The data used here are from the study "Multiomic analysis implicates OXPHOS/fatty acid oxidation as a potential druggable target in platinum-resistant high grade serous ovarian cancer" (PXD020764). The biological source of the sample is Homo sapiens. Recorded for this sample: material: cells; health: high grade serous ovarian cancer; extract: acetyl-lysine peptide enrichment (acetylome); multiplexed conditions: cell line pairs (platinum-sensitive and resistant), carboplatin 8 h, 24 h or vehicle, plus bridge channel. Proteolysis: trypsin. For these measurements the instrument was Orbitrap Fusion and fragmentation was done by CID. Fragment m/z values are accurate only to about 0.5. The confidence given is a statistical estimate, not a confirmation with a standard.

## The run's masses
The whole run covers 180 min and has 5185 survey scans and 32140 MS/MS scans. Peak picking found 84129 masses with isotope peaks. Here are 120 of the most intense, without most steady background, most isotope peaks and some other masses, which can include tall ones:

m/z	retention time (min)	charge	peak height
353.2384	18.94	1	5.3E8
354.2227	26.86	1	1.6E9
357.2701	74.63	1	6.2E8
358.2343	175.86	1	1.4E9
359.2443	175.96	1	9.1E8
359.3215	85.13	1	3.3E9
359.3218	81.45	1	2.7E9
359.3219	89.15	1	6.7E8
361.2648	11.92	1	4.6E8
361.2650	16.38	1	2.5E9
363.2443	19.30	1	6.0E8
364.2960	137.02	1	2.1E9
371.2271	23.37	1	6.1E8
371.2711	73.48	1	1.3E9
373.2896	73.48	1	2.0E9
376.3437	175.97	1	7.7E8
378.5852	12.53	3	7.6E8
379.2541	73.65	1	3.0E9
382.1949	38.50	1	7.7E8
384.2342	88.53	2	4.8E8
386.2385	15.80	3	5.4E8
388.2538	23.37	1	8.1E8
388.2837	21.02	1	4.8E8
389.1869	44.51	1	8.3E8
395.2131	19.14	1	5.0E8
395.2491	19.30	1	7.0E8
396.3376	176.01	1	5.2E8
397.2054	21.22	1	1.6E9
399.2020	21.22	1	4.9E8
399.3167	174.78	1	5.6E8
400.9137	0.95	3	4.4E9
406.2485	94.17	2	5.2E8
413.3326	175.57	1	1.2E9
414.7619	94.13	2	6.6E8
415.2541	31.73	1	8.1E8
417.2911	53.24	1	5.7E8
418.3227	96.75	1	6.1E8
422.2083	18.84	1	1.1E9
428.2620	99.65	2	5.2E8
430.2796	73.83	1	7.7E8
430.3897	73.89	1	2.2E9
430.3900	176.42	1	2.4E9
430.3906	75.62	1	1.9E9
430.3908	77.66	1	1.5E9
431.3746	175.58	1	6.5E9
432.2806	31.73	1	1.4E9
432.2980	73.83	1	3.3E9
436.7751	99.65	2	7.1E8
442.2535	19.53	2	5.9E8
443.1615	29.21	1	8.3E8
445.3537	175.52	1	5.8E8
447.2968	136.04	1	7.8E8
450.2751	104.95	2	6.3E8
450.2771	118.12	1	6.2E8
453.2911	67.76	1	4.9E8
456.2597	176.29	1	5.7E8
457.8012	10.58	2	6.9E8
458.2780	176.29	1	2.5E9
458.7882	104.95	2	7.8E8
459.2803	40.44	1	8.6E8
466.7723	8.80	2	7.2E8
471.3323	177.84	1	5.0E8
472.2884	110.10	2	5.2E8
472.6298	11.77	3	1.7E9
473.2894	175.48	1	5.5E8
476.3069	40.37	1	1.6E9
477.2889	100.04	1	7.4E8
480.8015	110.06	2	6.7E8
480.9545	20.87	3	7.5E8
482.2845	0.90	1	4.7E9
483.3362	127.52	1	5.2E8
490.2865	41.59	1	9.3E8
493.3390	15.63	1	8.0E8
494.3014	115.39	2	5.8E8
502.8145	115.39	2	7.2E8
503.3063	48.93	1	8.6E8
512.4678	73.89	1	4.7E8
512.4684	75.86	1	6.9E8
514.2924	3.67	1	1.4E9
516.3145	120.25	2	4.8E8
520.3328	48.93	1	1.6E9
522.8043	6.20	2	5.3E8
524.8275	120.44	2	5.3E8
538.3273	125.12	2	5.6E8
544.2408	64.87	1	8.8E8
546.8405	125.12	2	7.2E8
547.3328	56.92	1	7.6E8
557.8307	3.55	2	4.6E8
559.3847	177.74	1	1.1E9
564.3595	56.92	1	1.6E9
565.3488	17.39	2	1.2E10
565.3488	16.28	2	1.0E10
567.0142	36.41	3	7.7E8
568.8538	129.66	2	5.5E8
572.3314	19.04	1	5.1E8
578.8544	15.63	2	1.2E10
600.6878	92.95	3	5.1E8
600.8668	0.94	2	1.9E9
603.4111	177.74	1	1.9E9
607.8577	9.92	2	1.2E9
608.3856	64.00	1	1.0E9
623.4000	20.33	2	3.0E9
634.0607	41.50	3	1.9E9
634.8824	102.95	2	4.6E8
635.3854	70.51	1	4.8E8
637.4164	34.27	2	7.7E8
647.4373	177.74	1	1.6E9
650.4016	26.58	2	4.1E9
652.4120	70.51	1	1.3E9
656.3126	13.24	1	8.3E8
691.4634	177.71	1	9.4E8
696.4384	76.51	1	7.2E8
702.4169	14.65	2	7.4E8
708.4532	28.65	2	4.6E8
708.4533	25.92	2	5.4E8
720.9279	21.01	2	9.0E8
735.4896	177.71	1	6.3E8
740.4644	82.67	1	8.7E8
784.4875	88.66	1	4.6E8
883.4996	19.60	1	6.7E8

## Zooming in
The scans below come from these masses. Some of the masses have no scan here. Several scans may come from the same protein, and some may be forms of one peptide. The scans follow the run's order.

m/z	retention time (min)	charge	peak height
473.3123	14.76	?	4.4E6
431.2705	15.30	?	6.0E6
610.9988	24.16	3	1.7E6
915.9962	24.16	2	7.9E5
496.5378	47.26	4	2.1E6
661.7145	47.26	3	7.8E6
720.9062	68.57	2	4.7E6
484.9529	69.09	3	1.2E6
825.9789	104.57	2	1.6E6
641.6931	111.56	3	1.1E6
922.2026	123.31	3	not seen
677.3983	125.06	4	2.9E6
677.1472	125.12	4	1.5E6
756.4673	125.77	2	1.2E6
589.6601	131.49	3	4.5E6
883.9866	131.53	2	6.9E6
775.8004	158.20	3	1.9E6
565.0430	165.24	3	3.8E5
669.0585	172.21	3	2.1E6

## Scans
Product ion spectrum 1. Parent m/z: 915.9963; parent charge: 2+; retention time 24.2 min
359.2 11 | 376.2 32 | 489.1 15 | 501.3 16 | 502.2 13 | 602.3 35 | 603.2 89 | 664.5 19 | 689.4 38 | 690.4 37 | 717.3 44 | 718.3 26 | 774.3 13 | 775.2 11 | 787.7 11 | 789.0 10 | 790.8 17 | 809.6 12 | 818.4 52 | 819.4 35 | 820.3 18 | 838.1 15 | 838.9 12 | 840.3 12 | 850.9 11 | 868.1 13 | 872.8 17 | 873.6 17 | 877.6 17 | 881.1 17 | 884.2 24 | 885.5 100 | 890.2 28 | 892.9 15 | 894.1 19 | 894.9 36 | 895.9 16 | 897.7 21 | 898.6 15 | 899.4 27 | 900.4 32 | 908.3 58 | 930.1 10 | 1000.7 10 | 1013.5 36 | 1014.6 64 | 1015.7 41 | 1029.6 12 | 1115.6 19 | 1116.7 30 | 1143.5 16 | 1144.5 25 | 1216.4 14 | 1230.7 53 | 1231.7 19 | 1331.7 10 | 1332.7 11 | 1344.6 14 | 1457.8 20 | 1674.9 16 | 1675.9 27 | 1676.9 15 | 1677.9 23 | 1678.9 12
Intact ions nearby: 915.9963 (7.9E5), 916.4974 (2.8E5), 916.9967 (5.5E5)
Possible identities:
#1 [+229.1629]-AAESETPGK[+42.0106]SPEK[+229.1629] (confidence 0.99)
Protein: Ribosomal L1 domain-containing protein 1 (RSL1D1, O76021)
Marked peaks:
359.2 11 <y1-NH3> | 376.2 32 <y1> | 489.1 15 <none> | 501.3 16 <b3> | 502.2 13 <none> | 602.3 35 <y3> | 603.2 89 <none> | 664.5 19 <none> | 689.4 38 <y4> | 690.4 37 <none> | 717.3 44 <b5> | 718.3 26 <b5 iso1> | 774.3 13 <none> | 775.2 11 <none> | 787.7 11 <none> | 789.0 10 <none> | 790.8 17 <none> | 809.6 12 <none> | 818.4 52 <b6> | 819.4 35 <b6 iso1> | 820.3 18 <none> | 838.1 15 <none> | 838.9 12 <none> | 840.3 12 <none> | 850.9 11 <none> | 868.1 13 <none> | 872.8 17 <none> | 873.6 17 <none> | 877.6 17 <none> | 881.1 17 <none> | 884.2 24 <none> | 885.5 100 <none> | 890.2 28 <none> | 892.9 15 <none> | 894.1 19 <none> | 894.9 36 <none> | 895.9 16 <none> | 897.7 21 <none> | 898.6 15 <none> | 899.4 27 <none> | 900.4 32 <none> | 908.3 58 <none> | 930.1 10 <none> | 1000.7 10 <none> | 1013.5 36 <y7> | 1014.6 64 <none> | 1015.7 41 <none> | 1029.6 12 <none> | 1115.6 19 <none> | 1116.7 30 <none> | 1143.5 16 <none> | 1144.5 25 <none> | 1216.4 14 <none> | 1230.7 53 <none> | 1231.7 19 <none> | 1331.7 10 <none> | 1332.7 11 <none> | 1344.6 14 <none> | 1457.8 20 <none> | 1674.9 16 <none> | 1675.9 27 <none> | 1676.9 15 <none> | 1677.9 23 <none> | 1678.9 12 <none>

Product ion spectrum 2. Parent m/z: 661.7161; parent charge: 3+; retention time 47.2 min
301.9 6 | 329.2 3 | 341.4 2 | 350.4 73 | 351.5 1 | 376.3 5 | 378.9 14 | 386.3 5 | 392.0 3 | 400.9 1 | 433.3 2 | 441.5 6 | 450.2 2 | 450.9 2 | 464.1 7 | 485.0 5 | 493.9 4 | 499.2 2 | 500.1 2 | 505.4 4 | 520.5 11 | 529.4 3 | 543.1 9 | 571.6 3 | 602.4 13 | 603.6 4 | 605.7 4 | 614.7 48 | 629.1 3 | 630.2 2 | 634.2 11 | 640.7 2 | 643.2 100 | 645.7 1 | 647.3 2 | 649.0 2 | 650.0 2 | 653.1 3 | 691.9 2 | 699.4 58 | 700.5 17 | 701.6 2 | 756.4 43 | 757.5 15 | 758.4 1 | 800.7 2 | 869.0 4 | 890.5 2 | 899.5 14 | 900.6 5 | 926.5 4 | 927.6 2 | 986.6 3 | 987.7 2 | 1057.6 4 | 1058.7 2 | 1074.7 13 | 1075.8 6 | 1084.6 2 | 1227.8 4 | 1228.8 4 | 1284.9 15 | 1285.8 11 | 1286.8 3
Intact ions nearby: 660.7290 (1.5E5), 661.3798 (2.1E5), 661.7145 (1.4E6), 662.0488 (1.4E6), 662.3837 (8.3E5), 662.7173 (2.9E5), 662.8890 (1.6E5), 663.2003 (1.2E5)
Possible identities:
#1 [+229.1629]-NVQQTVSAK[+42.0106]GPPEK[+229.1629] (confidence 0.99)
Protein: Mediator of RNA polymerase II transcription subunit 6 (MED6, O75586)
Marked peaks:
301.9 6 <none> | 329.2 3 <none> | 341.4 2 <none> | 350.4 73 <y4++ or b4++> | 351.5 1 <none> | 376.3 5 <y1> | 378.9 14 <y5++> | 386.3 5 <none> | 392.0 3 <none> | 400.9 1 <none> | 433.3 2 <none> | 441.5 6 <none> | 450.2 2 <none> | 450.9 2 <none> | 464.1 7 <none> | 485.0 5 <none> | 493.9 4 <b7++> | 499.2 2 <y7++> | 500.1 2 <none> | 505.4 4 <y2> | 520.5 11 <b8-H2O++> | 529.4 3 <b8++> | 543.1 9 <y8++> | 571.6 3 <none> | 602.4 13 <y3> | 603.6 4 <y3 iso1> | 605.7 4 <none> | 614.7 48 <b9++> | 629.1 3 <none> | 630.2 2 <none> | 634.2 11 <none> | 640.7 2 <none> | 643.2 100 <y10++ or b10++> | 645.7 1 <none> | 647.3 2 <none> | 649.0 2 <none> | 650.0 2 <none> | 653.1 3 <none> | 691.9 2 <none> | 699.4 58 <y4 or b4> | 700.5 17 <none> | 701.6 2 <none> | 756.4 43 <y5> | 757.5 15 <y5 iso1> | 758.4 1 <none> | 800.7 2 <none> | 869.0 4 <none> | 890.5 2 <none> | 899.5 14 <b6> | 900.6 5 <b6 iso1> | 926.5 4 <y6> | 927.6 2 <y6 iso1> | 986.6 3 <b7> | 987.7 2 <b7 iso1> | 1057.6 4 <b8> | 1058.7 2 <b8 iso1> | 1074.7 13 <none> | 1075.8 6 <none> | 1084.6 2 <y8> | 1227.8 4 <b9> | 1228.8 4 <b9 iso1> | 1284.9 15 <y10 or b10> | 1285.8 11 <none> | 1286.8 3 <none>

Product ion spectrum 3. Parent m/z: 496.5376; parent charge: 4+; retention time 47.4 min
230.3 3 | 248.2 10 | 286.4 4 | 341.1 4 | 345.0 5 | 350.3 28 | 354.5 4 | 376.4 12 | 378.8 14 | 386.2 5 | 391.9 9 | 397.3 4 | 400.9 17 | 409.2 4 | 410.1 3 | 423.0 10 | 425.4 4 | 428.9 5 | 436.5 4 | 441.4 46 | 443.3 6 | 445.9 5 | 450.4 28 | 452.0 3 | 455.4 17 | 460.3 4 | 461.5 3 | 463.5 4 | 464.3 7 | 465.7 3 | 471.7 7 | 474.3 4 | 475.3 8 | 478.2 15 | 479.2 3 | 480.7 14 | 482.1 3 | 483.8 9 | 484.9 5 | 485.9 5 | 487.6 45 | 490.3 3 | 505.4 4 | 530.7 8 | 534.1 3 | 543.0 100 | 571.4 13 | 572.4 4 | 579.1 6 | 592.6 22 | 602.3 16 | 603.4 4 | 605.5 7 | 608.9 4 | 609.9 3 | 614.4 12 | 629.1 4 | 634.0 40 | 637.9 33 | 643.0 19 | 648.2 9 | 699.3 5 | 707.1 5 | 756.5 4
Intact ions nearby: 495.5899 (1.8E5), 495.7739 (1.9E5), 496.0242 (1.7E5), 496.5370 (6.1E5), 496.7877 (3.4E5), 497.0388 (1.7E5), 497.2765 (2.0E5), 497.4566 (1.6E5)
Same neutral mass as scan 2, at another charge and at about the same time. Recurring here: scan 2's b9++, y1, y2, y3, y5, y5++ and y8++.
Possible identities:
#1 [+229.1629]-NVQQTVSAK[+42.0106]GPPEK[+229.1629] (confidence 0.99)
Protein: Mediator of RNA polymerase II transcription subunit 6 (MED6, O75586)
Marked peaks:
230.3 3 <none> | 248.2 10 <none> | 286.4 4 <none> | 341.1 4 <none> | 345.0 5 <none> | 350.3 28 <y4++ or b4++> | 354.5 4 <none> | 376.4 12 <y1> | 378.8 14 <y5++> | 386.2 5 <none> | 391.9 9 <none> | 397.3 4 <none> | 400.9 17 <none> | 409.2 4 <none> | 410.1 3 <none> | 423.0 10 <none> | 425.4 4 <b2-H2O> | 428.9 5 <none> | 436.5 4 <none> | 441.4 46 <none> | 443.3 6 <b2> | 445.9 5 <none> | 450.4 28 <none> | 452.0 3 <none> | 455.4 17 <none> | 460.3 4 <none> | 461.5 3 <none> | 463.5 4 <none> | 464.3 7 <none> | 465.7 3 <none> | 471.7 7 <none> | 474.3 4 <none> | 475.3 8 <none> | 478.2 15 <none> | 479.2 3 <none> | 480.7 14 <none> | 482.1 3 <none> | 483.8 9 <none> | 484.9 5 <none> | 485.9 5 <none> | 487.6 45 <none> | 490.3 3 <none> | 505.4 4 <y2> | 530.7 8 <none> | 534.1 3 <none> | 543.0 100 <y8++> | 571.4 13 <b3> | 572.4 4 <b3 iso1> | 579.1 6 <none> | 592.6 22 <y9++> | 602.3 16 <y3> | 603.4 4 <y3 iso1> | 605.5 7 <none> | 608.9 4 <none> | 609.9 3 <none> | 614.4 12 <b9++> | 629.1 4 <none> | 634.0 40 <b10-H2O++ or y10-H2O++> | 637.9 33 <none> | 643.0 19 <y10++ or b10++> | 648.2 9 <none> | 699.3 5 <none> | 707.1 5 <none> | 756.5 4 <y5>

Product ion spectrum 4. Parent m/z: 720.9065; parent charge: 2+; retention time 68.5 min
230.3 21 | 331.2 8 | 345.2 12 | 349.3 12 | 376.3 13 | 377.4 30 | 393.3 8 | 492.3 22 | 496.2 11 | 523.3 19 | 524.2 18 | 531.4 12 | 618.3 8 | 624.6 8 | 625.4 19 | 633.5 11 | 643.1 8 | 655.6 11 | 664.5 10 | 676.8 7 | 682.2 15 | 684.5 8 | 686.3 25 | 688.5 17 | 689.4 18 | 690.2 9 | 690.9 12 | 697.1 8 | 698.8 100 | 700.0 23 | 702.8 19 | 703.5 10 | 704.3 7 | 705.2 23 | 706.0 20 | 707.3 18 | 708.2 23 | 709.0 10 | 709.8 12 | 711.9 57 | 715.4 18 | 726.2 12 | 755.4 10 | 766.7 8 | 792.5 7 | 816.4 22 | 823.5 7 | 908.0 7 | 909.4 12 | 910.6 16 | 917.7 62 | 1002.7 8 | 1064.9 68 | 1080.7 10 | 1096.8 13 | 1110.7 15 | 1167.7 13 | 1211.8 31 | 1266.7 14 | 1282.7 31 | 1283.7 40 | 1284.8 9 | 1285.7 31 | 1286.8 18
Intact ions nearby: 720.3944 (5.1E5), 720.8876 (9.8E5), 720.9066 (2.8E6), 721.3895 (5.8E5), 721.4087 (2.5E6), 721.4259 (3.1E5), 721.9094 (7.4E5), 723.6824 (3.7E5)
Possible identities:
#1 [+229.1629]-FFTTPSK[+42.0106]SVR (confidence 0.99)
Protein: Ribosomal L1 domain-containing protein 1 (RSL1D1, O76021)
Marked peaks:
230.3 21 <none> | 331.2 8 <none> | 345.2 12 <none> | 349.3 12 <a1> | 376.3 13 <none> | 377.4 30 <b1> | 393.3 8 <none> | 492.3 22 <none> | 496.2 11 <a2> | 523.3 19 <none> | 524.2 18 <none> | 531.4 12 <y4> | 618.3 8 <y5> | 624.6 8 <none> | 625.4 19 <b3> | 633.5 11 <none> | 643.1 8 <none> | 655.6 11 <none> | 664.5 10 <none> | 676.8 7 <none> | 682.2 15 <none> | 684.5 8 <none> | 686.3 25 <none> | 688.5 17 <none> | 689.4 18 <none> | 690.2 9 <none> | 690.9 12 <none> | 697.1 8 <none> | 698.8 100 <none> | 700.0 23 <none> | 702.8 19 <none> | 703.5 10 <none> | 704.3 7 <none> | 705.2 23 <none> | 706.0 20 <none> | 707.3 18 <none> | 708.2 23 <b4-H2O> | 709.0 10 <none> | 709.8 12 <none> | 711.9 57 <precursor-H2O++> | 715.4 18 <y6> | 726.2 12 <b4> | 755.4 10 <none> | 766.7 8 <none> | 792.5 7 <none> | 816.4 22 <y7> | 823.5 7 <b5> | 908.0 7 <none> | 909.4 12 <none> | 910.6 16 <b6> | 917.7 62 <y8> | 1002.7 8 <none> | 1064.9 68 <y9> | 1080.7 10 <b7> | 1096.8 13 <none> | 1110.7 15 <none> | 1167.7 13 <b8> | 1211.8 31 <none> | 1266.7 14 <b9> | 1282.7 31 <none> | 1283.7 40 <none> | 1284.8 9 <none> | 1285.7 31 <none> | 1286.8 18 <none>

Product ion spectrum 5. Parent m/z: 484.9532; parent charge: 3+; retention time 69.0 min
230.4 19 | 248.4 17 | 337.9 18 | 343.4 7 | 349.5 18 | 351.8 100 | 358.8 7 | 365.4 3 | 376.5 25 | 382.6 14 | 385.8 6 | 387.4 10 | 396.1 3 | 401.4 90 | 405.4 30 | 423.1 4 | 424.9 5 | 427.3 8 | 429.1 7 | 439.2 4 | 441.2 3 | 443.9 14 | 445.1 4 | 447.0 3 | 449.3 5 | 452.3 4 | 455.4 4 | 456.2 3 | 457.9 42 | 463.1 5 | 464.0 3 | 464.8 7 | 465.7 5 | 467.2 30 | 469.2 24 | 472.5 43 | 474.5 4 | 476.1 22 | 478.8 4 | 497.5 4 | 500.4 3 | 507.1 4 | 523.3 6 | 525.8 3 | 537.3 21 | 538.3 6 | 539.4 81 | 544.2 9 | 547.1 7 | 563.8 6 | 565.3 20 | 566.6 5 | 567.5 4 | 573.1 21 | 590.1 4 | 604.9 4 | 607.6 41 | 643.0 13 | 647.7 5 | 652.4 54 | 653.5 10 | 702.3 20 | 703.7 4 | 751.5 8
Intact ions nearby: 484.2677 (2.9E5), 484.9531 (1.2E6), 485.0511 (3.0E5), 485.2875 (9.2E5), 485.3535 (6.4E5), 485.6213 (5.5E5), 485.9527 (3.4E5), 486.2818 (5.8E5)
Possible identities:
#1 [+229.1629]-MGFHVIYK[+229.1629] (confidence 0.99)
Protein: Histone-lysine N-methyltransferase SETDB1 (SETDB1, Q15047)
Marked peaks:
230.4 19 <none> | 248.4 17 <none> | 337.9 18 <none> | 343.4 7 <none> | 349.5 18 <none> | 351.8 100 <b4++> | 358.8 7 <none> | 365.4 3 <none> | 376.5 25 <y4++ or y1> | 382.6 14 <none> | 385.8 6 <none> | 387.4 10 <none> | 396.1 3 <none> | 401.4 90 <b5++> | 405.4 30 <none> | 423.1 4 <none> | 424.9 5 <none> | 427.3 8 <none> | 429.1 7 <none> | 439.2 4 <none> | 441.2 3 <none> | 443.9 14 <none> | 445.1 4 <none> | 447.0 3 <none> | 449.3 5 <none> | 452.3 4 <none> | 455.4 4 <none> | 456.2 3 <none> | 457.9 42 <b6++> | 463.1 5 <none> | 464.0 3 <none> | 464.8 7 <none> | 465.7 5 <none> | 467.2 30 <none> | 469.2 24 <none> | 472.5 43 <none> | 474.5 4 <none> | 476.1 22 <none> | 478.8 4 <none> | 497.5 4 <none> | 500.4 3 <none> | 507.1 4 <none> | 523.3 6 <none> | 525.8 3 <none> | 537.3 21 <a3> | 538.3 6 <none> | 539.4 81 <y2 or b7++> | 544.2 9 <none> | 547.1 7 <none> | 563.8 6 <none> | 565.3 20 <b3> | 566.6 5 <none> | 567.5 4 <none> | 573.1 21 <none> | 590.1 4 <none> | 604.9 4 <none> | 607.6 41 <none> | 643.0 13 <none> | 647.7 5 <none> | 652.4 54 <y3> | 653.5 10 <y3 iso1> | 702.3 20 <b4> | 703.7 4 <none> | 751.5 8 <y4>

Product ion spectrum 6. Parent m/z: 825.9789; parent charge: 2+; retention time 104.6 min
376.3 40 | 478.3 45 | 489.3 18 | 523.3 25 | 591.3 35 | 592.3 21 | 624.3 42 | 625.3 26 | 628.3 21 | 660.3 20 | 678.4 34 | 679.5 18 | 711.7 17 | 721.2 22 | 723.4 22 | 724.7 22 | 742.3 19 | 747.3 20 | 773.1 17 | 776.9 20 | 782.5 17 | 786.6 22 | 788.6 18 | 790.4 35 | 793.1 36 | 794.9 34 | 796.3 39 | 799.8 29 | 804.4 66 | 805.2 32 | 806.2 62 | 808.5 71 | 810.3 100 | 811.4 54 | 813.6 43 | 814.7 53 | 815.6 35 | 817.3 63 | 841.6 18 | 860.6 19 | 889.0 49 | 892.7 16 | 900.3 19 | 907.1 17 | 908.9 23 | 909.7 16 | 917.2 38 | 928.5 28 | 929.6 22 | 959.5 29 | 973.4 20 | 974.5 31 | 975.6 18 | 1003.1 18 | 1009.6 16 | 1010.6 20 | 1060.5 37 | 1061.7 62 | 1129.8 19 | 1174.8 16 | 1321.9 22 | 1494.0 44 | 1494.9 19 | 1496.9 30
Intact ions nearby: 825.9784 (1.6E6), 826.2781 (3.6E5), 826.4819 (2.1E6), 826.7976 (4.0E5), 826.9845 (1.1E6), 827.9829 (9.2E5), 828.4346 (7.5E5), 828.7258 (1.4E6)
Possible identities:
#1 [+229.1629]-TFISYSVTFK[+229.1629] (confidence 0.99)
Protein: Ferroptosis suppressor protein 1 (AIFM2, Q9BRQ8)
Marked peaks:
376.3 40 <y1> | 478.3 45 <b2> | 489.3 18 <none> | 523.3 25 <y2> | 591.3 35 <b3> | 592.3 21 <none> | 624.3 42 <y3> | 625.3 26 <none> | 628.3 21 <none> | 660.3 20 <b4-H2O> | 678.4 34 <b4> | 679.5 18 <b4 iso1> | 711.7 17 <none> | 721.2 22 <none> | 723.4 22 <y4> | 724.7 22 <none> | 742.3 19 <none> | 747.3 20 <none> | 773.1 17 <none> | 776.9 20 <none> | 782.5 17 <none> | 786.6 22 <none> | 788.6 18 <none> | 790.4 35 <none> | 793.1 36 <none> | 794.9 34 <none> | 796.3 39 <none> | 799.8 29 <none> | 804.4 66 <none> | 805.2 32 <none> | 806.2 62 <none> | 808.5 71 <none> | 810.3 100 <y5> | 811.4 54 <y5 iso1> | 813.6 43 <none> | 814.7 53 <none> | 815.6 35 <none> | 817.3 63 <precursor-H2O++> | 841.6 18 <none> | 860.6 19 <none> | 889.0 49 <none> | 892.7 16 <none> | 900.3 19 <none> | 907.1 17 <none> | 908.9 23 <none> | 909.7 16 <none> | 917.2 38 <none> | 928.5 28 <b6> | 929.6 22 <none> | 959.5 29 <none> | 973.4 20 <y6> | 974.5 31 <none> | 975.6 18 <none> | 1003.1 18 <none> | 1009.6 16 <b7-H2O> | 1010.6 20 <none> | 1060.5 37 <y7> | 1061.7 62 <none> | 1129.8 19 <none> | 1174.8 16 <none> | 1321.9 22 <none> | 1494.0 44 <none> | 1494.9 19 <none> | 1496.9 30 <none>

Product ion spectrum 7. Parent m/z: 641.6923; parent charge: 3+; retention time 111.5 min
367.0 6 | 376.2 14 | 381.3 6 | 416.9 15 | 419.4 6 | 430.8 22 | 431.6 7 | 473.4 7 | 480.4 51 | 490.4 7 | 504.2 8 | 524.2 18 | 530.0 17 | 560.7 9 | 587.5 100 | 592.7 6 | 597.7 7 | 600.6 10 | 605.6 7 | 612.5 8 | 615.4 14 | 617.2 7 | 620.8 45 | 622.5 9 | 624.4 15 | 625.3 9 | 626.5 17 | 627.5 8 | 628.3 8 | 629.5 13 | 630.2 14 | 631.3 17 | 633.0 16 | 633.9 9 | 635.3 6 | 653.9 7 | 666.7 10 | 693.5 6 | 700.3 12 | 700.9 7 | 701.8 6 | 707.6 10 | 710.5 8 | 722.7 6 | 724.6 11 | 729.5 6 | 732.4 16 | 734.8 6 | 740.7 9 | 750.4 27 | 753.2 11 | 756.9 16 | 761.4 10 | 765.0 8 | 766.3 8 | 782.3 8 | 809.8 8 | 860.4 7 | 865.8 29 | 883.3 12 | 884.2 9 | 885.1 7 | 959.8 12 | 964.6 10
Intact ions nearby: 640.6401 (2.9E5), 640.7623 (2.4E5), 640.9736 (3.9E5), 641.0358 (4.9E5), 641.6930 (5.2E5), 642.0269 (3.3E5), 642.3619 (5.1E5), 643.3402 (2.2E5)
Possible identities:
#1 [+229.1629]-RGSSGSVVVDLLYWR (confidence 0.99)
Protein: Isoform B of Reticulon-4 (RTN4, Q9NQC3-2)
Marked peaks:
367.0 6 <none> | 376.2 14 <none> | 381.3 6 <b6++> | 416.9 15 <none> | 419.4 6 <none> | 430.8 22 <b7++> | 431.6 7 <none> | 473.4 7 <none> | 480.4 51 <b8++> | 490.4 7 <none> | 504.2 8 <none> | 524.2 18 <y3> | 530.0 17 <b9++> | 560.7 9 <none> | 587.5 100 <b10++> | 592.7 6 <none> | 597.7 7 <none> | 600.6 10 <none> | 605.6 7 <none> | 612.5 8 <none> | 615.4 14 <none> | 617.2 7 <b4> | 620.8 45 <none> | 622.5 9 <none> | 624.4 15 <none> | 625.3 9 <none> | 626.5 17 <none> | 627.5 8 <none> | 628.3 8 <none> | 629.5 13 <none> | 630.2 14 <none> | 631.3 17 <none> | 633.0 16 <none> | 633.9 9 <none> | 635.3 6 <none> | 653.9 7 <y11++> | 666.7 10 <none> | 693.5 6 <none> | 700.3 12 <b12++> | 700.9 7 <none> | 701.8 6 <none> | 707.6 10 <none> | 710.5 8 <none> | 722.7 6 <none> | 724.6 11 <none> | 729.5 6 <none> | 732.4 16 <none> | 734.8 6 <none> | 740.7 9 <none> | 750.4 27 <y5> | 753.2 11 <none> | 756.9 16 <none> | 761.4 10 <b6> | 765.0 8 <none> | 766.3 8 <none> | 782.3 8 <none> | 809.8 8 <none> | 860.4 7 <b7> | 865.8 29 <none> | 883.3 12 <none> | 884.2 9 <none> | 885.1 7 <none> | 959.8 12 <none> | 964.6 10 <y7>

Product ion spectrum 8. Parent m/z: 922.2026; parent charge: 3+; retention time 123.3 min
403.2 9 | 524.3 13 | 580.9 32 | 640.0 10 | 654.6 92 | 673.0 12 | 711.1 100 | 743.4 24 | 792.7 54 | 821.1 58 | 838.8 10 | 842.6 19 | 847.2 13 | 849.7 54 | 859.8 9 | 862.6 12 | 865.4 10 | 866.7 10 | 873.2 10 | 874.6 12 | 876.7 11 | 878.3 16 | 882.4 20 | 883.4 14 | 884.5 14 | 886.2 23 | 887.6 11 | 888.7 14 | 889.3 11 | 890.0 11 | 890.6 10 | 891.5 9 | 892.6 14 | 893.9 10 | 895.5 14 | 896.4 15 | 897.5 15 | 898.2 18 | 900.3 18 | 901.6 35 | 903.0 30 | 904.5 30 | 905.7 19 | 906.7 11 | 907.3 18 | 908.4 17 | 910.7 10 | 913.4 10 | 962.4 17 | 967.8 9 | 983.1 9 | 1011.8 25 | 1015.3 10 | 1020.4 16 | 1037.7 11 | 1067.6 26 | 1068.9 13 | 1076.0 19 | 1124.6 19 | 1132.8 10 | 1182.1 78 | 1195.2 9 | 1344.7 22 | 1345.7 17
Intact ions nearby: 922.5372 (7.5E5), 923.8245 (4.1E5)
Possible identities:
#1 [+229.1629]-K[+229.1629]YPTVLFIYGGPQVQLVNNR (confidence 0.99)
Protein: Dipeptidyl peptidase 8 (DPP8, Q6V1X1)
Marked peaks:
403.2 9 <y3> | 524.3 13 <b5++> | 580.9 32 <b6++> | 640.0 10 <none> | 654.6 92 <b7++> | 673.0 12 <y12++> | 711.1 100 <b8++> | 743.4 24 <y6> | 792.7 54 <b9++> | 821.1 58 <b10++> | 838.8 10 <none> | 842.6 19 <y7> | 847.2 13 <none> | 849.7 54 <b11++> | 859.8 9 <y15++> | 862.6 12 <none> | 865.4 10 <none> | 866.7 10 <none> | 873.2 10 <none> | 874.6 12 <none> | 876.7 11 <none> | 878.3 16 <none> | 882.4 20 <none> | 883.4 14 <none> | 884.5 14 <none> | 886.2 23 <none> | 887.6 11 <none> | 888.7 14 <none> | 889.3 11 <none> | 890.0 11 <none> | 890.6 10 <none> | 891.5 9 <none> | 892.6 14 <none> | 893.9 10 <none> | 895.5 14 <none> | 896.4 15 <none> | 897.5 15 <none> | 898.2 18 <b12++> | 900.3 18 <none> | 901.6 35 <none> | 903.0 30 <none> | 904.5 30 <none> | 905.7 19 <none> | 906.7 11 <none> | 907.3 18 <none> | 908.4 17 <none> | 910.7 10 <none> | 913.4 10 <none> | 962.4 17 <b13++> | 967.8 9 <none> | 983.1 9 <none> | 1011.8 25 <b14++> | 1015.3 10 <none> | 1020.4 16 <none> | 1037.7 11 <none> | 1067.6 26 <y9> | 1068.9 13 <none> | 1076.0 19 <b15++> | 1124.6 19 <y10> | 1132.8 10 <none> | 1182.1 78 <b17++> | 1195.2 9 <none> | 1344.7 22 <y12> | 1345.7 17 <y12 iso1>

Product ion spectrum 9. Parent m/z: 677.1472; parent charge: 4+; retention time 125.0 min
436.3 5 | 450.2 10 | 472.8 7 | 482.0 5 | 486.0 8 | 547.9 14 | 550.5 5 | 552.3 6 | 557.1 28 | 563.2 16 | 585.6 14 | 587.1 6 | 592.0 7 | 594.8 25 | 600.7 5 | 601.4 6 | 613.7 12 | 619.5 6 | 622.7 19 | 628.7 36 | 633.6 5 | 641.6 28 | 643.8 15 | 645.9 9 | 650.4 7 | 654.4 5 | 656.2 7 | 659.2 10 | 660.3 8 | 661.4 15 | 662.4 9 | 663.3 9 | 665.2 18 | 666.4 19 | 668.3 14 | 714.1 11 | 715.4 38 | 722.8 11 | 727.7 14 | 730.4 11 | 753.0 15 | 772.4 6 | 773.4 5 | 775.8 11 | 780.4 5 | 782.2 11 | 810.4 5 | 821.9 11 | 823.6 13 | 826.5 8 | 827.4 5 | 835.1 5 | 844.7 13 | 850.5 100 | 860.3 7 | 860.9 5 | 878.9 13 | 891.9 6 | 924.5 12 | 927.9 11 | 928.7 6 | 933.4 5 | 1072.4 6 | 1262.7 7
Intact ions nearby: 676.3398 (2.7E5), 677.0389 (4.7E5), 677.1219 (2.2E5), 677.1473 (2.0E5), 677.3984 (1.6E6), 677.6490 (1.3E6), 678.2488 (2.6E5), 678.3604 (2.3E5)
Possible identities:
#1 [+229.1629]-QRPLQAYK[+229.1629]PGALTFLLSMGR (confidence 0.95)
Protein: Ferroptosis suppressor protein 1 (AIFM2, Q9BRQ8)
Marked peaks:
436.3 5 <none> | 450.2 10 <y4> | 472.8 7 <none> | 482.0 5 <none> | 486.0 8 <none> | 547.9 14 <none> | 550.5 5 <none> | 552.3 6 <none> | 557.1 28 <none> | 563.2 16 <y5> | 585.6 14 <none> | 587.1 6 <none> | 592.0 7 <none> | 594.8 25 <none> | 600.7 5 <none> | 601.4 6 <none> | 613.7 12 <none> | 619.5 6 <none> | 622.7 19 <none> | 628.7 36 <b13+++> | 633.6 5 <none> | 641.6 28 <none> | 643.8 15 <none> | 645.9 9 <none> | 650.4 7 <none> | 654.4 5 <none> | 656.2 7 <none> | 659.2 10 <none> | 660.3 8 <none> | 661.4 15 <none> | 662.4 9 <none> | 663.3 9 <none> | 665.2 18 <none> | 666.4 19 <none> | 668.3 14 <none> | 714.1 11 <none> | 715.4 38 <b15+++> | 722.8 11 <none> | 727.7 14 <none> | 730.4 11 <none> | 753.0 15 <b16+++> | 772.4 6 <none> | 773.4 5 <none> | 775.8 11 <none> | 780.4 5 <none> | 782.2 11 <b17+++> | 810.4 5 <y13++> | 821.9 11 <none> | 823.6 13 <y7> | 826.5 8 <none> | 827.4 5 <none> | 835.1 5 <b11++> | 844.7 13 <b19+++> | 850.5 100 <none> | 860.3 7 <none> | 860.9 5 <none> | 878.9 13 <none> | 891.9 6 <none> | 924.5 12 <y8> | 927.9 11 <y15++> | 928.7 6 <none> | 933.4 5 <none> | 1072.4 6 <b15++> | 1262.7 7 <y12>

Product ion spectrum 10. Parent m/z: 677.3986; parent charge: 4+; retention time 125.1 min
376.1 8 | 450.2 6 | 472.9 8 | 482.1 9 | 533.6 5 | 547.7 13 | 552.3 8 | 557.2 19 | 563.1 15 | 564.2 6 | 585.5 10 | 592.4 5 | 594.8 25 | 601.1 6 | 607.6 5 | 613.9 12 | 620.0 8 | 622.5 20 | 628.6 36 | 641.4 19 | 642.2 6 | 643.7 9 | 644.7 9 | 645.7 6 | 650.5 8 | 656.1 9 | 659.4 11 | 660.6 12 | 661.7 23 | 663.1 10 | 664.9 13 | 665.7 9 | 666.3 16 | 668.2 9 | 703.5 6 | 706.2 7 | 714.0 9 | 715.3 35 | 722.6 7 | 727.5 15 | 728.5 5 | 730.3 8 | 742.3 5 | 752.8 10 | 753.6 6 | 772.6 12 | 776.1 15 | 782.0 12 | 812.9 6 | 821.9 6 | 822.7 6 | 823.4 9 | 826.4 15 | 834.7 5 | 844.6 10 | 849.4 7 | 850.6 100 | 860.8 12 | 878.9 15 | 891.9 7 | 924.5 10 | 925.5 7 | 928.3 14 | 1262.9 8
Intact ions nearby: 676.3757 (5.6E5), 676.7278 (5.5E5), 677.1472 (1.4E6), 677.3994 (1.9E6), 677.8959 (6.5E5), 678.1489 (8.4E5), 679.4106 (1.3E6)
Possible identities:
#1 [+229.1629]-QRPLQAYK[+229.1629]PGALTFLLSMGR selected as M+1 (confidence 0.95)
Protein: Ferroptosis suppressor protein 1 (AIFM2, Q9BRQ8)
Marked peaks:
376.1 8 <none> | 450.2 6 <y4> | 472.9 8 <none> | 482.1 9 <none> | 533.6 5 <none> | 547.7 13 <none> | 552.3 8 <none> | 557.2 19 <b11+++> | 563.1 15 <y5> | 564.2 6 <y5 iso1> | 585.5 10 <none> | 592.4 5 <none> | 594.8 25 <none> | 601.1 6 <none> | 607.6 5 <none> | 613.9 12 <none> | 620.0 8 <none> | 622.5 20 <none> | 628.6 36 <b13+++> | 641.4 19 <none> | 642.2 6 <none> | 643.7 9 <none> | 644.7 9 <none> | 645.7 6 <none> | 650.5 8 <none> | 656.1 9 <none> | 659.4 11 <y6-NH3> | 660.6 12 <none> | 661.7 23 <y16+++> | 663.1 10 <none> | 664.9 13 <none> | 665.7 9 <none> | 666.3 16 <none> | 668.2 9 <none> | 703.5 6 <none> | 706.2 7 <none> | 714.0 9 <none> | 715.3 35 <b15+++> | 722.6 7 <b8++> | 727.5 15 <none> | 728.5 5 <none> | 730.3 8 <none> | 742.3 5 <none> | 752.8 10 <none> | 753.6 6 <none> | 772.6 12 <none> | 776.1 15 <none> | 782.0 12 <b17+++> | 812.9 6 <none> | 821.9 6 <none> | 822.7 6 <none> | 823.4 9 <y7> | 826.4 15 <none> | 834.7 5 <none> | 844.6 10 <b19+++> | 849.4 7 <none> | 850.6 100 <none> | 860.8 12 <none> | 878.9 15 <none> | 891.9 7 <none> | 924.5 10 <y8> | 925.5 7 <y8 iso1> | 928.3 14 <none> | 1262.9 8 <none>

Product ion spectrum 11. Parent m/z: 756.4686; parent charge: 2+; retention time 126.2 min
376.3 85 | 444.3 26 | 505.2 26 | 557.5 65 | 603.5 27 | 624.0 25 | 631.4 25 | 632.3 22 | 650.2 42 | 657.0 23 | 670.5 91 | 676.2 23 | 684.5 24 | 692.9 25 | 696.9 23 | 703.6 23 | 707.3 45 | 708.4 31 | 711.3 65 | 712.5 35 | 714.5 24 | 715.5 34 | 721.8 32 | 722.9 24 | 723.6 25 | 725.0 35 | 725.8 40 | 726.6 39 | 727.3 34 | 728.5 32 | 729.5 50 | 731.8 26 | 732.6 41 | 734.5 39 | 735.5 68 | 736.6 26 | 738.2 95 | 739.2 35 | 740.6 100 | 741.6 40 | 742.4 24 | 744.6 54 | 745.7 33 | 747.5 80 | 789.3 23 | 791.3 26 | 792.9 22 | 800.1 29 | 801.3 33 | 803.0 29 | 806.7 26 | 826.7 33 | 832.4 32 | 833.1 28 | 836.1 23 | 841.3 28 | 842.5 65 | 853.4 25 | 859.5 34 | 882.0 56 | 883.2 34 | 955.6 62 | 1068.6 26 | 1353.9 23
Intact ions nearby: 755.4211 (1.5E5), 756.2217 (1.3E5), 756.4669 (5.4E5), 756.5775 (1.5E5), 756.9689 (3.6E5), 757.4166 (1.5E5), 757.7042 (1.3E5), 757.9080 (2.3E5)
Possible identities:
#1 [+229.1629]-TLLLMSFTK[+229.1629] (confidence 0.99)
Protein: Trafficking protein particle complex subunit 10 (TRAPPC10, P48553)
Marked peaks:
376.3 85 <y1> | 444.3 26 <b2> | 505.2 26 <none> | 557.5 65 <b3> | 603.5 27 <none> | 624.0 25 <none> | 631.4 25 <none> | 632.3 22 <none> | 650.2 42 <none> | 657.0 23 <none> | 670.5 91 <b4> | 676.2 23 <none> | 684.5 24 <none> | 692.9 25 <none> | 696.9 23 <none> | 703.6 23 <none> | 707.3 45 <none> | 708.4 31 <none> | 711.3 65 <y4> | 712.5 35 <y4 iso1> | 714.5 24 <none> | 715.5 34 <none> | 721.8 32 <none> | 722.9 24 <none> | 723.6 25 <none> | 725.0 35 <none> | 725.8 40 <none> | 726.6 39 <none> | 727.3 34 <none> | 728.5 32 <none> | 729.5 50 <none> | 731.8 26 <none> | 732.6 41 <none> | 734.5 39 <none> | 735.5 68 <none> | 736.6 26 <none> | 738.2 95 <none> | 739.2 35 <none> | 740.6 100 <none> | 741.6 40 <none> | 742.4 24 <none> | 744.6 54 <none> | 745.7 33 <none> | 747.5 80 <precursor-H2O++> | 789.3 23 <none> | 791.3 26 <none> | 792.9 22 <none> | 800.1 29 <none> | 801.3 33 <none> | 803.0 29 <none> | 806.7 26 <none> | 826.7 33 <none> | 832.4 32 <none> | 833.1 28 <none> | 836.1 23 <none> | 841.3 28 <none> | 842.5 65 <y5> | 853.4 25 <none> | 859.5 34 <none> | 882.0 56 <none> | 883.2 34 <none> | 955.6 62 <y6> | 1068.6 26 <y7> | 1353.9 23 <none>

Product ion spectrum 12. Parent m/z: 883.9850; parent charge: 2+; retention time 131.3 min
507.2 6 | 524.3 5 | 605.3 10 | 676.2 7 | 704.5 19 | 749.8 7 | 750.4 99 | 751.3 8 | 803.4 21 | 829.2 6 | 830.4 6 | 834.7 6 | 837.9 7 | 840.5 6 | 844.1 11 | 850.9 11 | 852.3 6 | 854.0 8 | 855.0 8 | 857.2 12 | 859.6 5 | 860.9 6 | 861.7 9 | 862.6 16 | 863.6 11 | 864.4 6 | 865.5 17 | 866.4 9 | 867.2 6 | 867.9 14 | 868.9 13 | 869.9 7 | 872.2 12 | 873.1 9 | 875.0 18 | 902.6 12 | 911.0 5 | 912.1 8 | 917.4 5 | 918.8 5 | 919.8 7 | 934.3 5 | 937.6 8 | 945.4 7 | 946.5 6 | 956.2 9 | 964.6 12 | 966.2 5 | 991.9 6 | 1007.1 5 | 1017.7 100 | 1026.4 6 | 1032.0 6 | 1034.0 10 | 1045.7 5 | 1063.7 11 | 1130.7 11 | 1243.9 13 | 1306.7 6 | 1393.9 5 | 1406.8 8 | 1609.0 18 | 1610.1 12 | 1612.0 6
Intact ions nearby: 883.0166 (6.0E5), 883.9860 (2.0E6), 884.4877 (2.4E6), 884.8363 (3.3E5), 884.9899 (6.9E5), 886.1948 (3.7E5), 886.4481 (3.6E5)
Compared with scan 7, this peptide measures about 156.10 Da lighter. Shared peaks include scan 7's y3, y5 and y7. Shifted by that mass: that scan's b6 to 605.3 (b5 here), b7 to 704.5 (b6 here).
Possible identities:
#1 [+229.1629]-GSSGSVVVDLLYWR (confidence 0.99)
Protein: Isoform B of Reticulon-4 (RTN4, Q9NQC3-2)
Marked peaks:
507.2 6 <y3-NH3> | 524.3 5 <y3> | 605.3 10 <b5> | 676.2 7 <none> | 704.5 19 <b6> | 749.8 7 <none> | 750.4 99 <y5> | 751.3 8 <y5 iso1> | 803.4 21 <b7> | 829.2 6 <none> | 830.4 6 <none> | 834.7 6 <none> | 837.9 7 <none> | 840.5 6 <none> | 844.1 11 <none> | 850.9 11 <none> | 852.3 6 <none> | 854.0 8 <none> | 855.0 8 <none> | 857.2 12 <none> | 859.6 5 <none> | 860.9 6 <none> | 861.7 9 <none> | 862.6 16 <none> | 863.6 11 <none> | 864.4 6 <none> | 865.5 17 <y6> | 866.4 9 <y6 iso1> | 867.2 6 <none> | 867.9 14 <none> | 868.9 13 <none> | 869.9 7 <none> | 872.2 12 <none> | 873.1 9 <none> | 875.0 18 <precursor-H2O++> | 902.6 12 <b8> | 911.0 5 <none> | 912.1 8 <none> | 917.4 5 <none> | 918.8 5 <none> | 919.8 7 <none> | 934.3 5 <none> | 937.6 8 <none> | 945.4 7 <none> | 946.5 6 <none> | 956.2 9 <none> | 964.6 12 <y7> | 966.2 5 <none> | 991.9 6 <none> | 1007.1 5 <none> | 1017.7 100 <b9> | 1026.4 6 <none> | 1032.0 6 <none> | 1034.0 10 <none> | 1045.7 5 <y8-H2O> | 1063.7 11 <y8> | 1130.7 11 <b10> | 1243.9 13 <b11> | 1306.7 6 <y11> | 1393.9 5 <y12> | 1406.8 8 <b12> | 1609.0 18 <none> | 1610.1 12 <none> | 1612.0 6 <none>

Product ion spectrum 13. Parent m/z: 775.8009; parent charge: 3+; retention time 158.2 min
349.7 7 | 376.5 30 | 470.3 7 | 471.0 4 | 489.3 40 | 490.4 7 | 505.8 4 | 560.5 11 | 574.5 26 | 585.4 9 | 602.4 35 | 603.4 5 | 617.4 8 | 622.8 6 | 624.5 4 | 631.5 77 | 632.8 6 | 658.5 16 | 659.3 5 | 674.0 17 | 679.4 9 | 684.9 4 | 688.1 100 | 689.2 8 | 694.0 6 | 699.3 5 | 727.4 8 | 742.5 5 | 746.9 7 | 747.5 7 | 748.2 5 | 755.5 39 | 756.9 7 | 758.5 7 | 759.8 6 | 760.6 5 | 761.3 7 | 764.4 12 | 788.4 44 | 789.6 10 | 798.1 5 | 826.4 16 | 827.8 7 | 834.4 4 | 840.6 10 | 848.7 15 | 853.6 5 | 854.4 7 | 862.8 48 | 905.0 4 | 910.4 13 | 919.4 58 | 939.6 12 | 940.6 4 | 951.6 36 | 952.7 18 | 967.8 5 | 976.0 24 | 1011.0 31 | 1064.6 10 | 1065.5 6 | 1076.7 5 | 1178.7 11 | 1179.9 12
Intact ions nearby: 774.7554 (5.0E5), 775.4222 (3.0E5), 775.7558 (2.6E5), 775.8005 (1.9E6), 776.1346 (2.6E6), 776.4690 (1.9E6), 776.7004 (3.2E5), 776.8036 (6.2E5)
Possible identities:
#1 [+229.1629]-ALGNIQIAHNLYWLLK[+229.1629] (confidence 0.99)
Protein: Phosphatidylinositol 4-phosphate 3-kinase C2 domain-containing subunit alpha (PIK3C2A, O00443)
Marked peaks:
349.7 7 <none> | 376.5 30 <y1> | 470.3 7 <none> | 471.0 4 <none> | 489.3 40 <y2> | 490.4 7 <y2 iso1> | 505.8 4 <b8++> | 560.5 11 <none> | 574.5 26 <b9++> | 585.4 9 <b4> | 602.4 35 <y3> | 603.4 5 <y3 iso1> | 617.4 8 <none> | 622.8 6 <none> | 624.5 4 <none> | 631.5 77 <b10++> | 632.8 6 <none> | 658.5 16 <y8++> | 659.3 5 <none> | 674.0 17 <none> | 679.4 9 <none> | 684.9 4 <none> | 688.1 100 <b11++> | 689.2 8 <none> | 694.0 6 <y9++> | 699.3 5 <none> | 727.4 8 <none> | 742.5 5 <none> | 746.9 7 <none> | 747.5 7 <none> | 748.2 5 <none> | 755.5 39 <none> | 756.9 7 <none> | 758.5 7 <none> | 759.8 6 <none> | 760.6 5 <none> | 761.3 7 <none> | 764.4 12 <none> | 788.4 44 <y4> | 789.6 10 <y4 iso1> | 798.1 5 <none> | 826.4 16 <b6> | 827.8 7 <none> | 834.4 4 <none> | 840.6 10 <none> | 848.7 15 <none> | 853.6 5 <none> | 854.4 7 <none> | 862.8 48 <b13++> | 905.0 4 <none> | 910.4 13 <b14-H2O++ or b14-NH3++> | 919.4 58 <b14++> | 939.6 12 <b7> | 940.6 4 <b7 iso1> | 951.6 36 <y5> | 952.7 18 <y5 iso1> | 967.8 5 <none> | 976.0 24 <b15++> | 1011.0 31 <none> | 1064.6 10 <y6> | 1065.5 6 <y6 iso1> | 1076.7 5 <none> | 1178.7 11 <y7> | 1179.9 12 <none>

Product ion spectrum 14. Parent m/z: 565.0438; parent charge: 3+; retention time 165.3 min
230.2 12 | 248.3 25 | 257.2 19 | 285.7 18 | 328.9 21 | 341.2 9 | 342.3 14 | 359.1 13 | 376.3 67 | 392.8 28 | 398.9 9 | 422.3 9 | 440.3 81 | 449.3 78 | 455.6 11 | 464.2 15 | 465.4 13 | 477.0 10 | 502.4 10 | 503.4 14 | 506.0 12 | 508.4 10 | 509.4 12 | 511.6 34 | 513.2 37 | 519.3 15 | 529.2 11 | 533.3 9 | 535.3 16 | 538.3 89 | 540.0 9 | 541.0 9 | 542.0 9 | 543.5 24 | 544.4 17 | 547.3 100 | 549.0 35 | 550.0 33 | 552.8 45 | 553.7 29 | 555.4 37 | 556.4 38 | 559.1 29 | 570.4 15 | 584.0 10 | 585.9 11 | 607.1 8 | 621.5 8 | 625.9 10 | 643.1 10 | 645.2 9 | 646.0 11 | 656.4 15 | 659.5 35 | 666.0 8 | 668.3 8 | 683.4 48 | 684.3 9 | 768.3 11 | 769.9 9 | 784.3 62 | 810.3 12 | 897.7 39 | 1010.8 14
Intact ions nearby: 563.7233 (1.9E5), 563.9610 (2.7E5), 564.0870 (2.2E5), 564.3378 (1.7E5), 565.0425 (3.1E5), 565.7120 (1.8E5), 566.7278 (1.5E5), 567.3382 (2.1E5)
Possible identities:
#1 [+229.1629]-VTLLQLLLGHK[+229.1629] (confidence 0.99)
Protein: Nuclear receptor-interacting protein 1 (NRIP1, P48552)
Marked peaks:
230.2 12 <none> | 248.3 25 <none> | 257.2 19 <y2++> | 285.7 18 <y3++> | 328.9 21 <none> | 341.2 9 <none> | 342.3 14 <y4++> | 359.1 13 <none> | 376.3 67 <y1> | 392.8 28 <b5++> | 398.9 9 <y5++> | 422.3 9 <none> | 440.3 81 <b6-H2O++> | 449.3 78 <b6++> | 455.6 11 <y6++ or y10+++> | 464.2 15 <none> | 465.4 13 <none> | 477.0 10 <none> | 502.4 10 <none> | 503.4 14 <none> | 506.0 12 <b7++> | 508.4 10 <none> | 509.4 12 <none> | 511.6 34 <none> | 513.2 37 <y2> | 519.3 15 <y7++> | 529.2 11 <none> | 533.3 9 <none> | 535.3 16 <none> | 538.3 89 <none> | 540.0 9 <none> | 541.0 9 <none> | 542.0 9 <none> | 543.5 24 <b3> | 544.4 17 <none> | 547.3 100 <none> | 549.0 35 <none> | 550.0 33 <none> | 552.8 45 <none> | 553.7 29 <none> | 555.4 37 <none> | 556.4 38 <none> | 559.1 29 <precursor-H2O+++> | 570.4 15 <y3> | 584.0 10 <none> | 585.9 11 <none> | 607.1 8 <none> | 621.5 8 <none> | 625.9 10 <none> | 643.1 10 <none> | 645.2 9 <none> | 646.0 11 <none> | 656.4 15 <b4> | 659.5 35 <b10++> | 666.0 8 <none> | 668.3 8 <none> | 683.4 48 <y4> | 684.3 9 <y4 iso1> | 768.3 11 <none> | 769.9 9 <none> | 784.3 62 <b5> | 810.3 12 <none> | 897.7 39 <b6> | 1010.8 14 <b7>

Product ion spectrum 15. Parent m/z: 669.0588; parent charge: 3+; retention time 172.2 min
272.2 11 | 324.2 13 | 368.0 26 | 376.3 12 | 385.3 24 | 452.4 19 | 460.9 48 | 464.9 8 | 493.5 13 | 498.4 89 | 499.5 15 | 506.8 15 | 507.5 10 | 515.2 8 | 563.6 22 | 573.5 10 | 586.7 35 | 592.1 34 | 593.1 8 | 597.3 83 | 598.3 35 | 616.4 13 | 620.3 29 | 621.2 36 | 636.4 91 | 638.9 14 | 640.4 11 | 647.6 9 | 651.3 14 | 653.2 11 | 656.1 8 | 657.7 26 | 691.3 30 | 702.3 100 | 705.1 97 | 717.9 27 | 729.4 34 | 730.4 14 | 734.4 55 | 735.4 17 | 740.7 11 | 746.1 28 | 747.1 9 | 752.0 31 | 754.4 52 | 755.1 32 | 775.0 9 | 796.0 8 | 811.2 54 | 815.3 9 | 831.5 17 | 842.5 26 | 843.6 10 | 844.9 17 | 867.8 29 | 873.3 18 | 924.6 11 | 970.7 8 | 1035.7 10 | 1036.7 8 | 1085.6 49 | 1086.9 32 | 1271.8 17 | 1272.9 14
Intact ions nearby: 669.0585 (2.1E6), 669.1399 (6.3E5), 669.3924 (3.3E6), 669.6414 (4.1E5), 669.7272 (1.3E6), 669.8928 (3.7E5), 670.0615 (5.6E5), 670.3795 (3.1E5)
Possible identities:
#1 [+229.1629]-WVTLLQDWHVILPR (confidence 0.99)
Protein: Isoform 1 of Ubiquitin-conjugating enzyme E2 variant 1 (UBE2V1, Q13404-1) (or a close relative)
Marked peaks:
272.2 11 <y2> | 324.2 13 <none> | 368.0 26 <y6++> | 376.3 12 <none> | 385.3 24 <y3> | 452.4 19 <none> | 460.9 48 <y7++> | 464.9 8 <none> | 493.5 13 <none> | 498.4 89 <y4> | 499.5 15 <y4 iso1> | 506.8 15 <none> | 507.5 10 <none> | 515.2 8 <b2> | 563.6 22 <none> | 573.5 10 <none> | 586.7 35 <none> | 592.1 34 <none> | 593.1 8 <none> | 597.3 83 <y5> | 598.3 35 <y5 iso1> | 616.4 13 <b3> | 620.3 29 <none> | 621.2 36 <none> | 636.4 91 <b8++> | 638.9 14 <y10++> | 640.4 11 <none> | 647.6 9 <none> | 651.3 14 <none> | 653.2 11 <none> | 656.1 8 <none> | 657.7 26 <none> | 691.3 30 <none> | 702.3 100 <none> | 705.1 97 <b9++> | 717.9 27 <none> | 729.4 34 <b4> | 730.4 14 <b4 iso1> | 734.4 55 <y6> | 735.4 17 <y6 iso1> | 740.7 11 <none> | 746.1 28 <y12++> | 747.1 9 <none> | 752.0 31 <none> | 754.4 52 <b10++> | 755.1 32 <none> | 775.0 9 <none> | 796.0 8 <y13++> | 811.2 54 <b11++> | 815.3 9 <none> | 831.5 17 <none> | 842.5 26 <b5> | 843.6 10 <b5 iso1> | 844.9 17 <none> | 867.8 29 <b12++> | 873.3 18 <none> | 924.6 11 <none> | 970.7 8 <b6> | 1035.7 10 <y8> | 1036.7 8 <y8 iso1> | 1085.6 49 <b7> | 1086.9 32 <none> | 1271.8 17 <b8> | 1272.9 14 <b8 iso1>

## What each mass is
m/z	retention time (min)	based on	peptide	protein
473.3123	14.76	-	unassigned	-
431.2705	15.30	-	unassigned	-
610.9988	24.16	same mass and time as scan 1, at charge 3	[+229.1629]-AAESETPGK[+42.0106]SPEK[+229.1629]	RSL1D1
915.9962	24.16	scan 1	[+229.1629]-AAESETPGK[+42.0106]SPEK[+229.1629]	RSL1D1
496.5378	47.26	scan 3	[+229.1629]-NVQQTVSAK[+42.0106]GPPEK[+229.1629]	MED6
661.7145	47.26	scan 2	[+229.1629]-NVQQTVSAK[+42.0106]GPPEK[+229.1629]	MED6
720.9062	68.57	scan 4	[+229.1629]-FFTTPSK[+42.0106]SVR	RSL1D1
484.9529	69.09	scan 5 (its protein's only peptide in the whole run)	[+229.1629]-MGFHVIYK[+229.1629]	SETDB1 (rests on one peptide)
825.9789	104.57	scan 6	[+229.1629]-TFISYSVTFK[+229.1629]	AIFM2
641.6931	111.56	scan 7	[+229.1629]-RGSSGSVVVDLLYWR	RTN4
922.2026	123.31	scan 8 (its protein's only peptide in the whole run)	[+229.1629]-K[+229.1629]YPTVLFIYGGPQVQLVNNR	DPP8 (rests on one peptide)
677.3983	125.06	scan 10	[+229.1629]-QRPLQAYK[+229.1629]PGALTFLLSMGR selected as M+1	AIFM2
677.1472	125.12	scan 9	[+229.1629]-QRPLQAYK[+229.1629]PGALTFLLSMGR	AIFM2
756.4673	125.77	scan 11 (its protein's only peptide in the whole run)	[+229.1629]-TLLLMSFTK[+229.1629]	TRAPPC10 (rests on one peptide)
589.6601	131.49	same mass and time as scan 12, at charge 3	[+229.1629]-GSSGSVVVDLLYWR	RTN4
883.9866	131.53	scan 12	[+229.1629]-GSSGSVVVDLLYWR	RTN4
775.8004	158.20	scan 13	[+229.1629]-ALGNIQIAHNLYWLLK[+229.1629]	PIK3C2A
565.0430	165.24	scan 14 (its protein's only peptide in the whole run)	[+229.1629]-VTLLQLLLGHK[+229.1629]	NRIP1 (rests on one peptide)
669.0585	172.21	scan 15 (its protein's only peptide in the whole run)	[+229.1629]-WVTLLQDWHVILPR	UBE2V1 (or a close relative) (rests on one peptide)

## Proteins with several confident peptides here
- Scans 1 and 4: 2 peptides of Ribosomal L1 domain-containing protein 1 (RSL1D1, O76021). These scans cover residues 418-430 and 462-471 of its 490 residues.
- Scans 6, 9 and 10: 2 peptides of Ferroptosis suppressor protein 1 (AIFM2, Q9BRQ8). These scans cover residues 65-74 and 315-334 of its 373 residues.
- Scans 7 and 12: 2 peptides of Isoform B of Reticulon-4 (RTN4, Q9NQC3-2). These scans cover residues 179-193 of its 373 residues.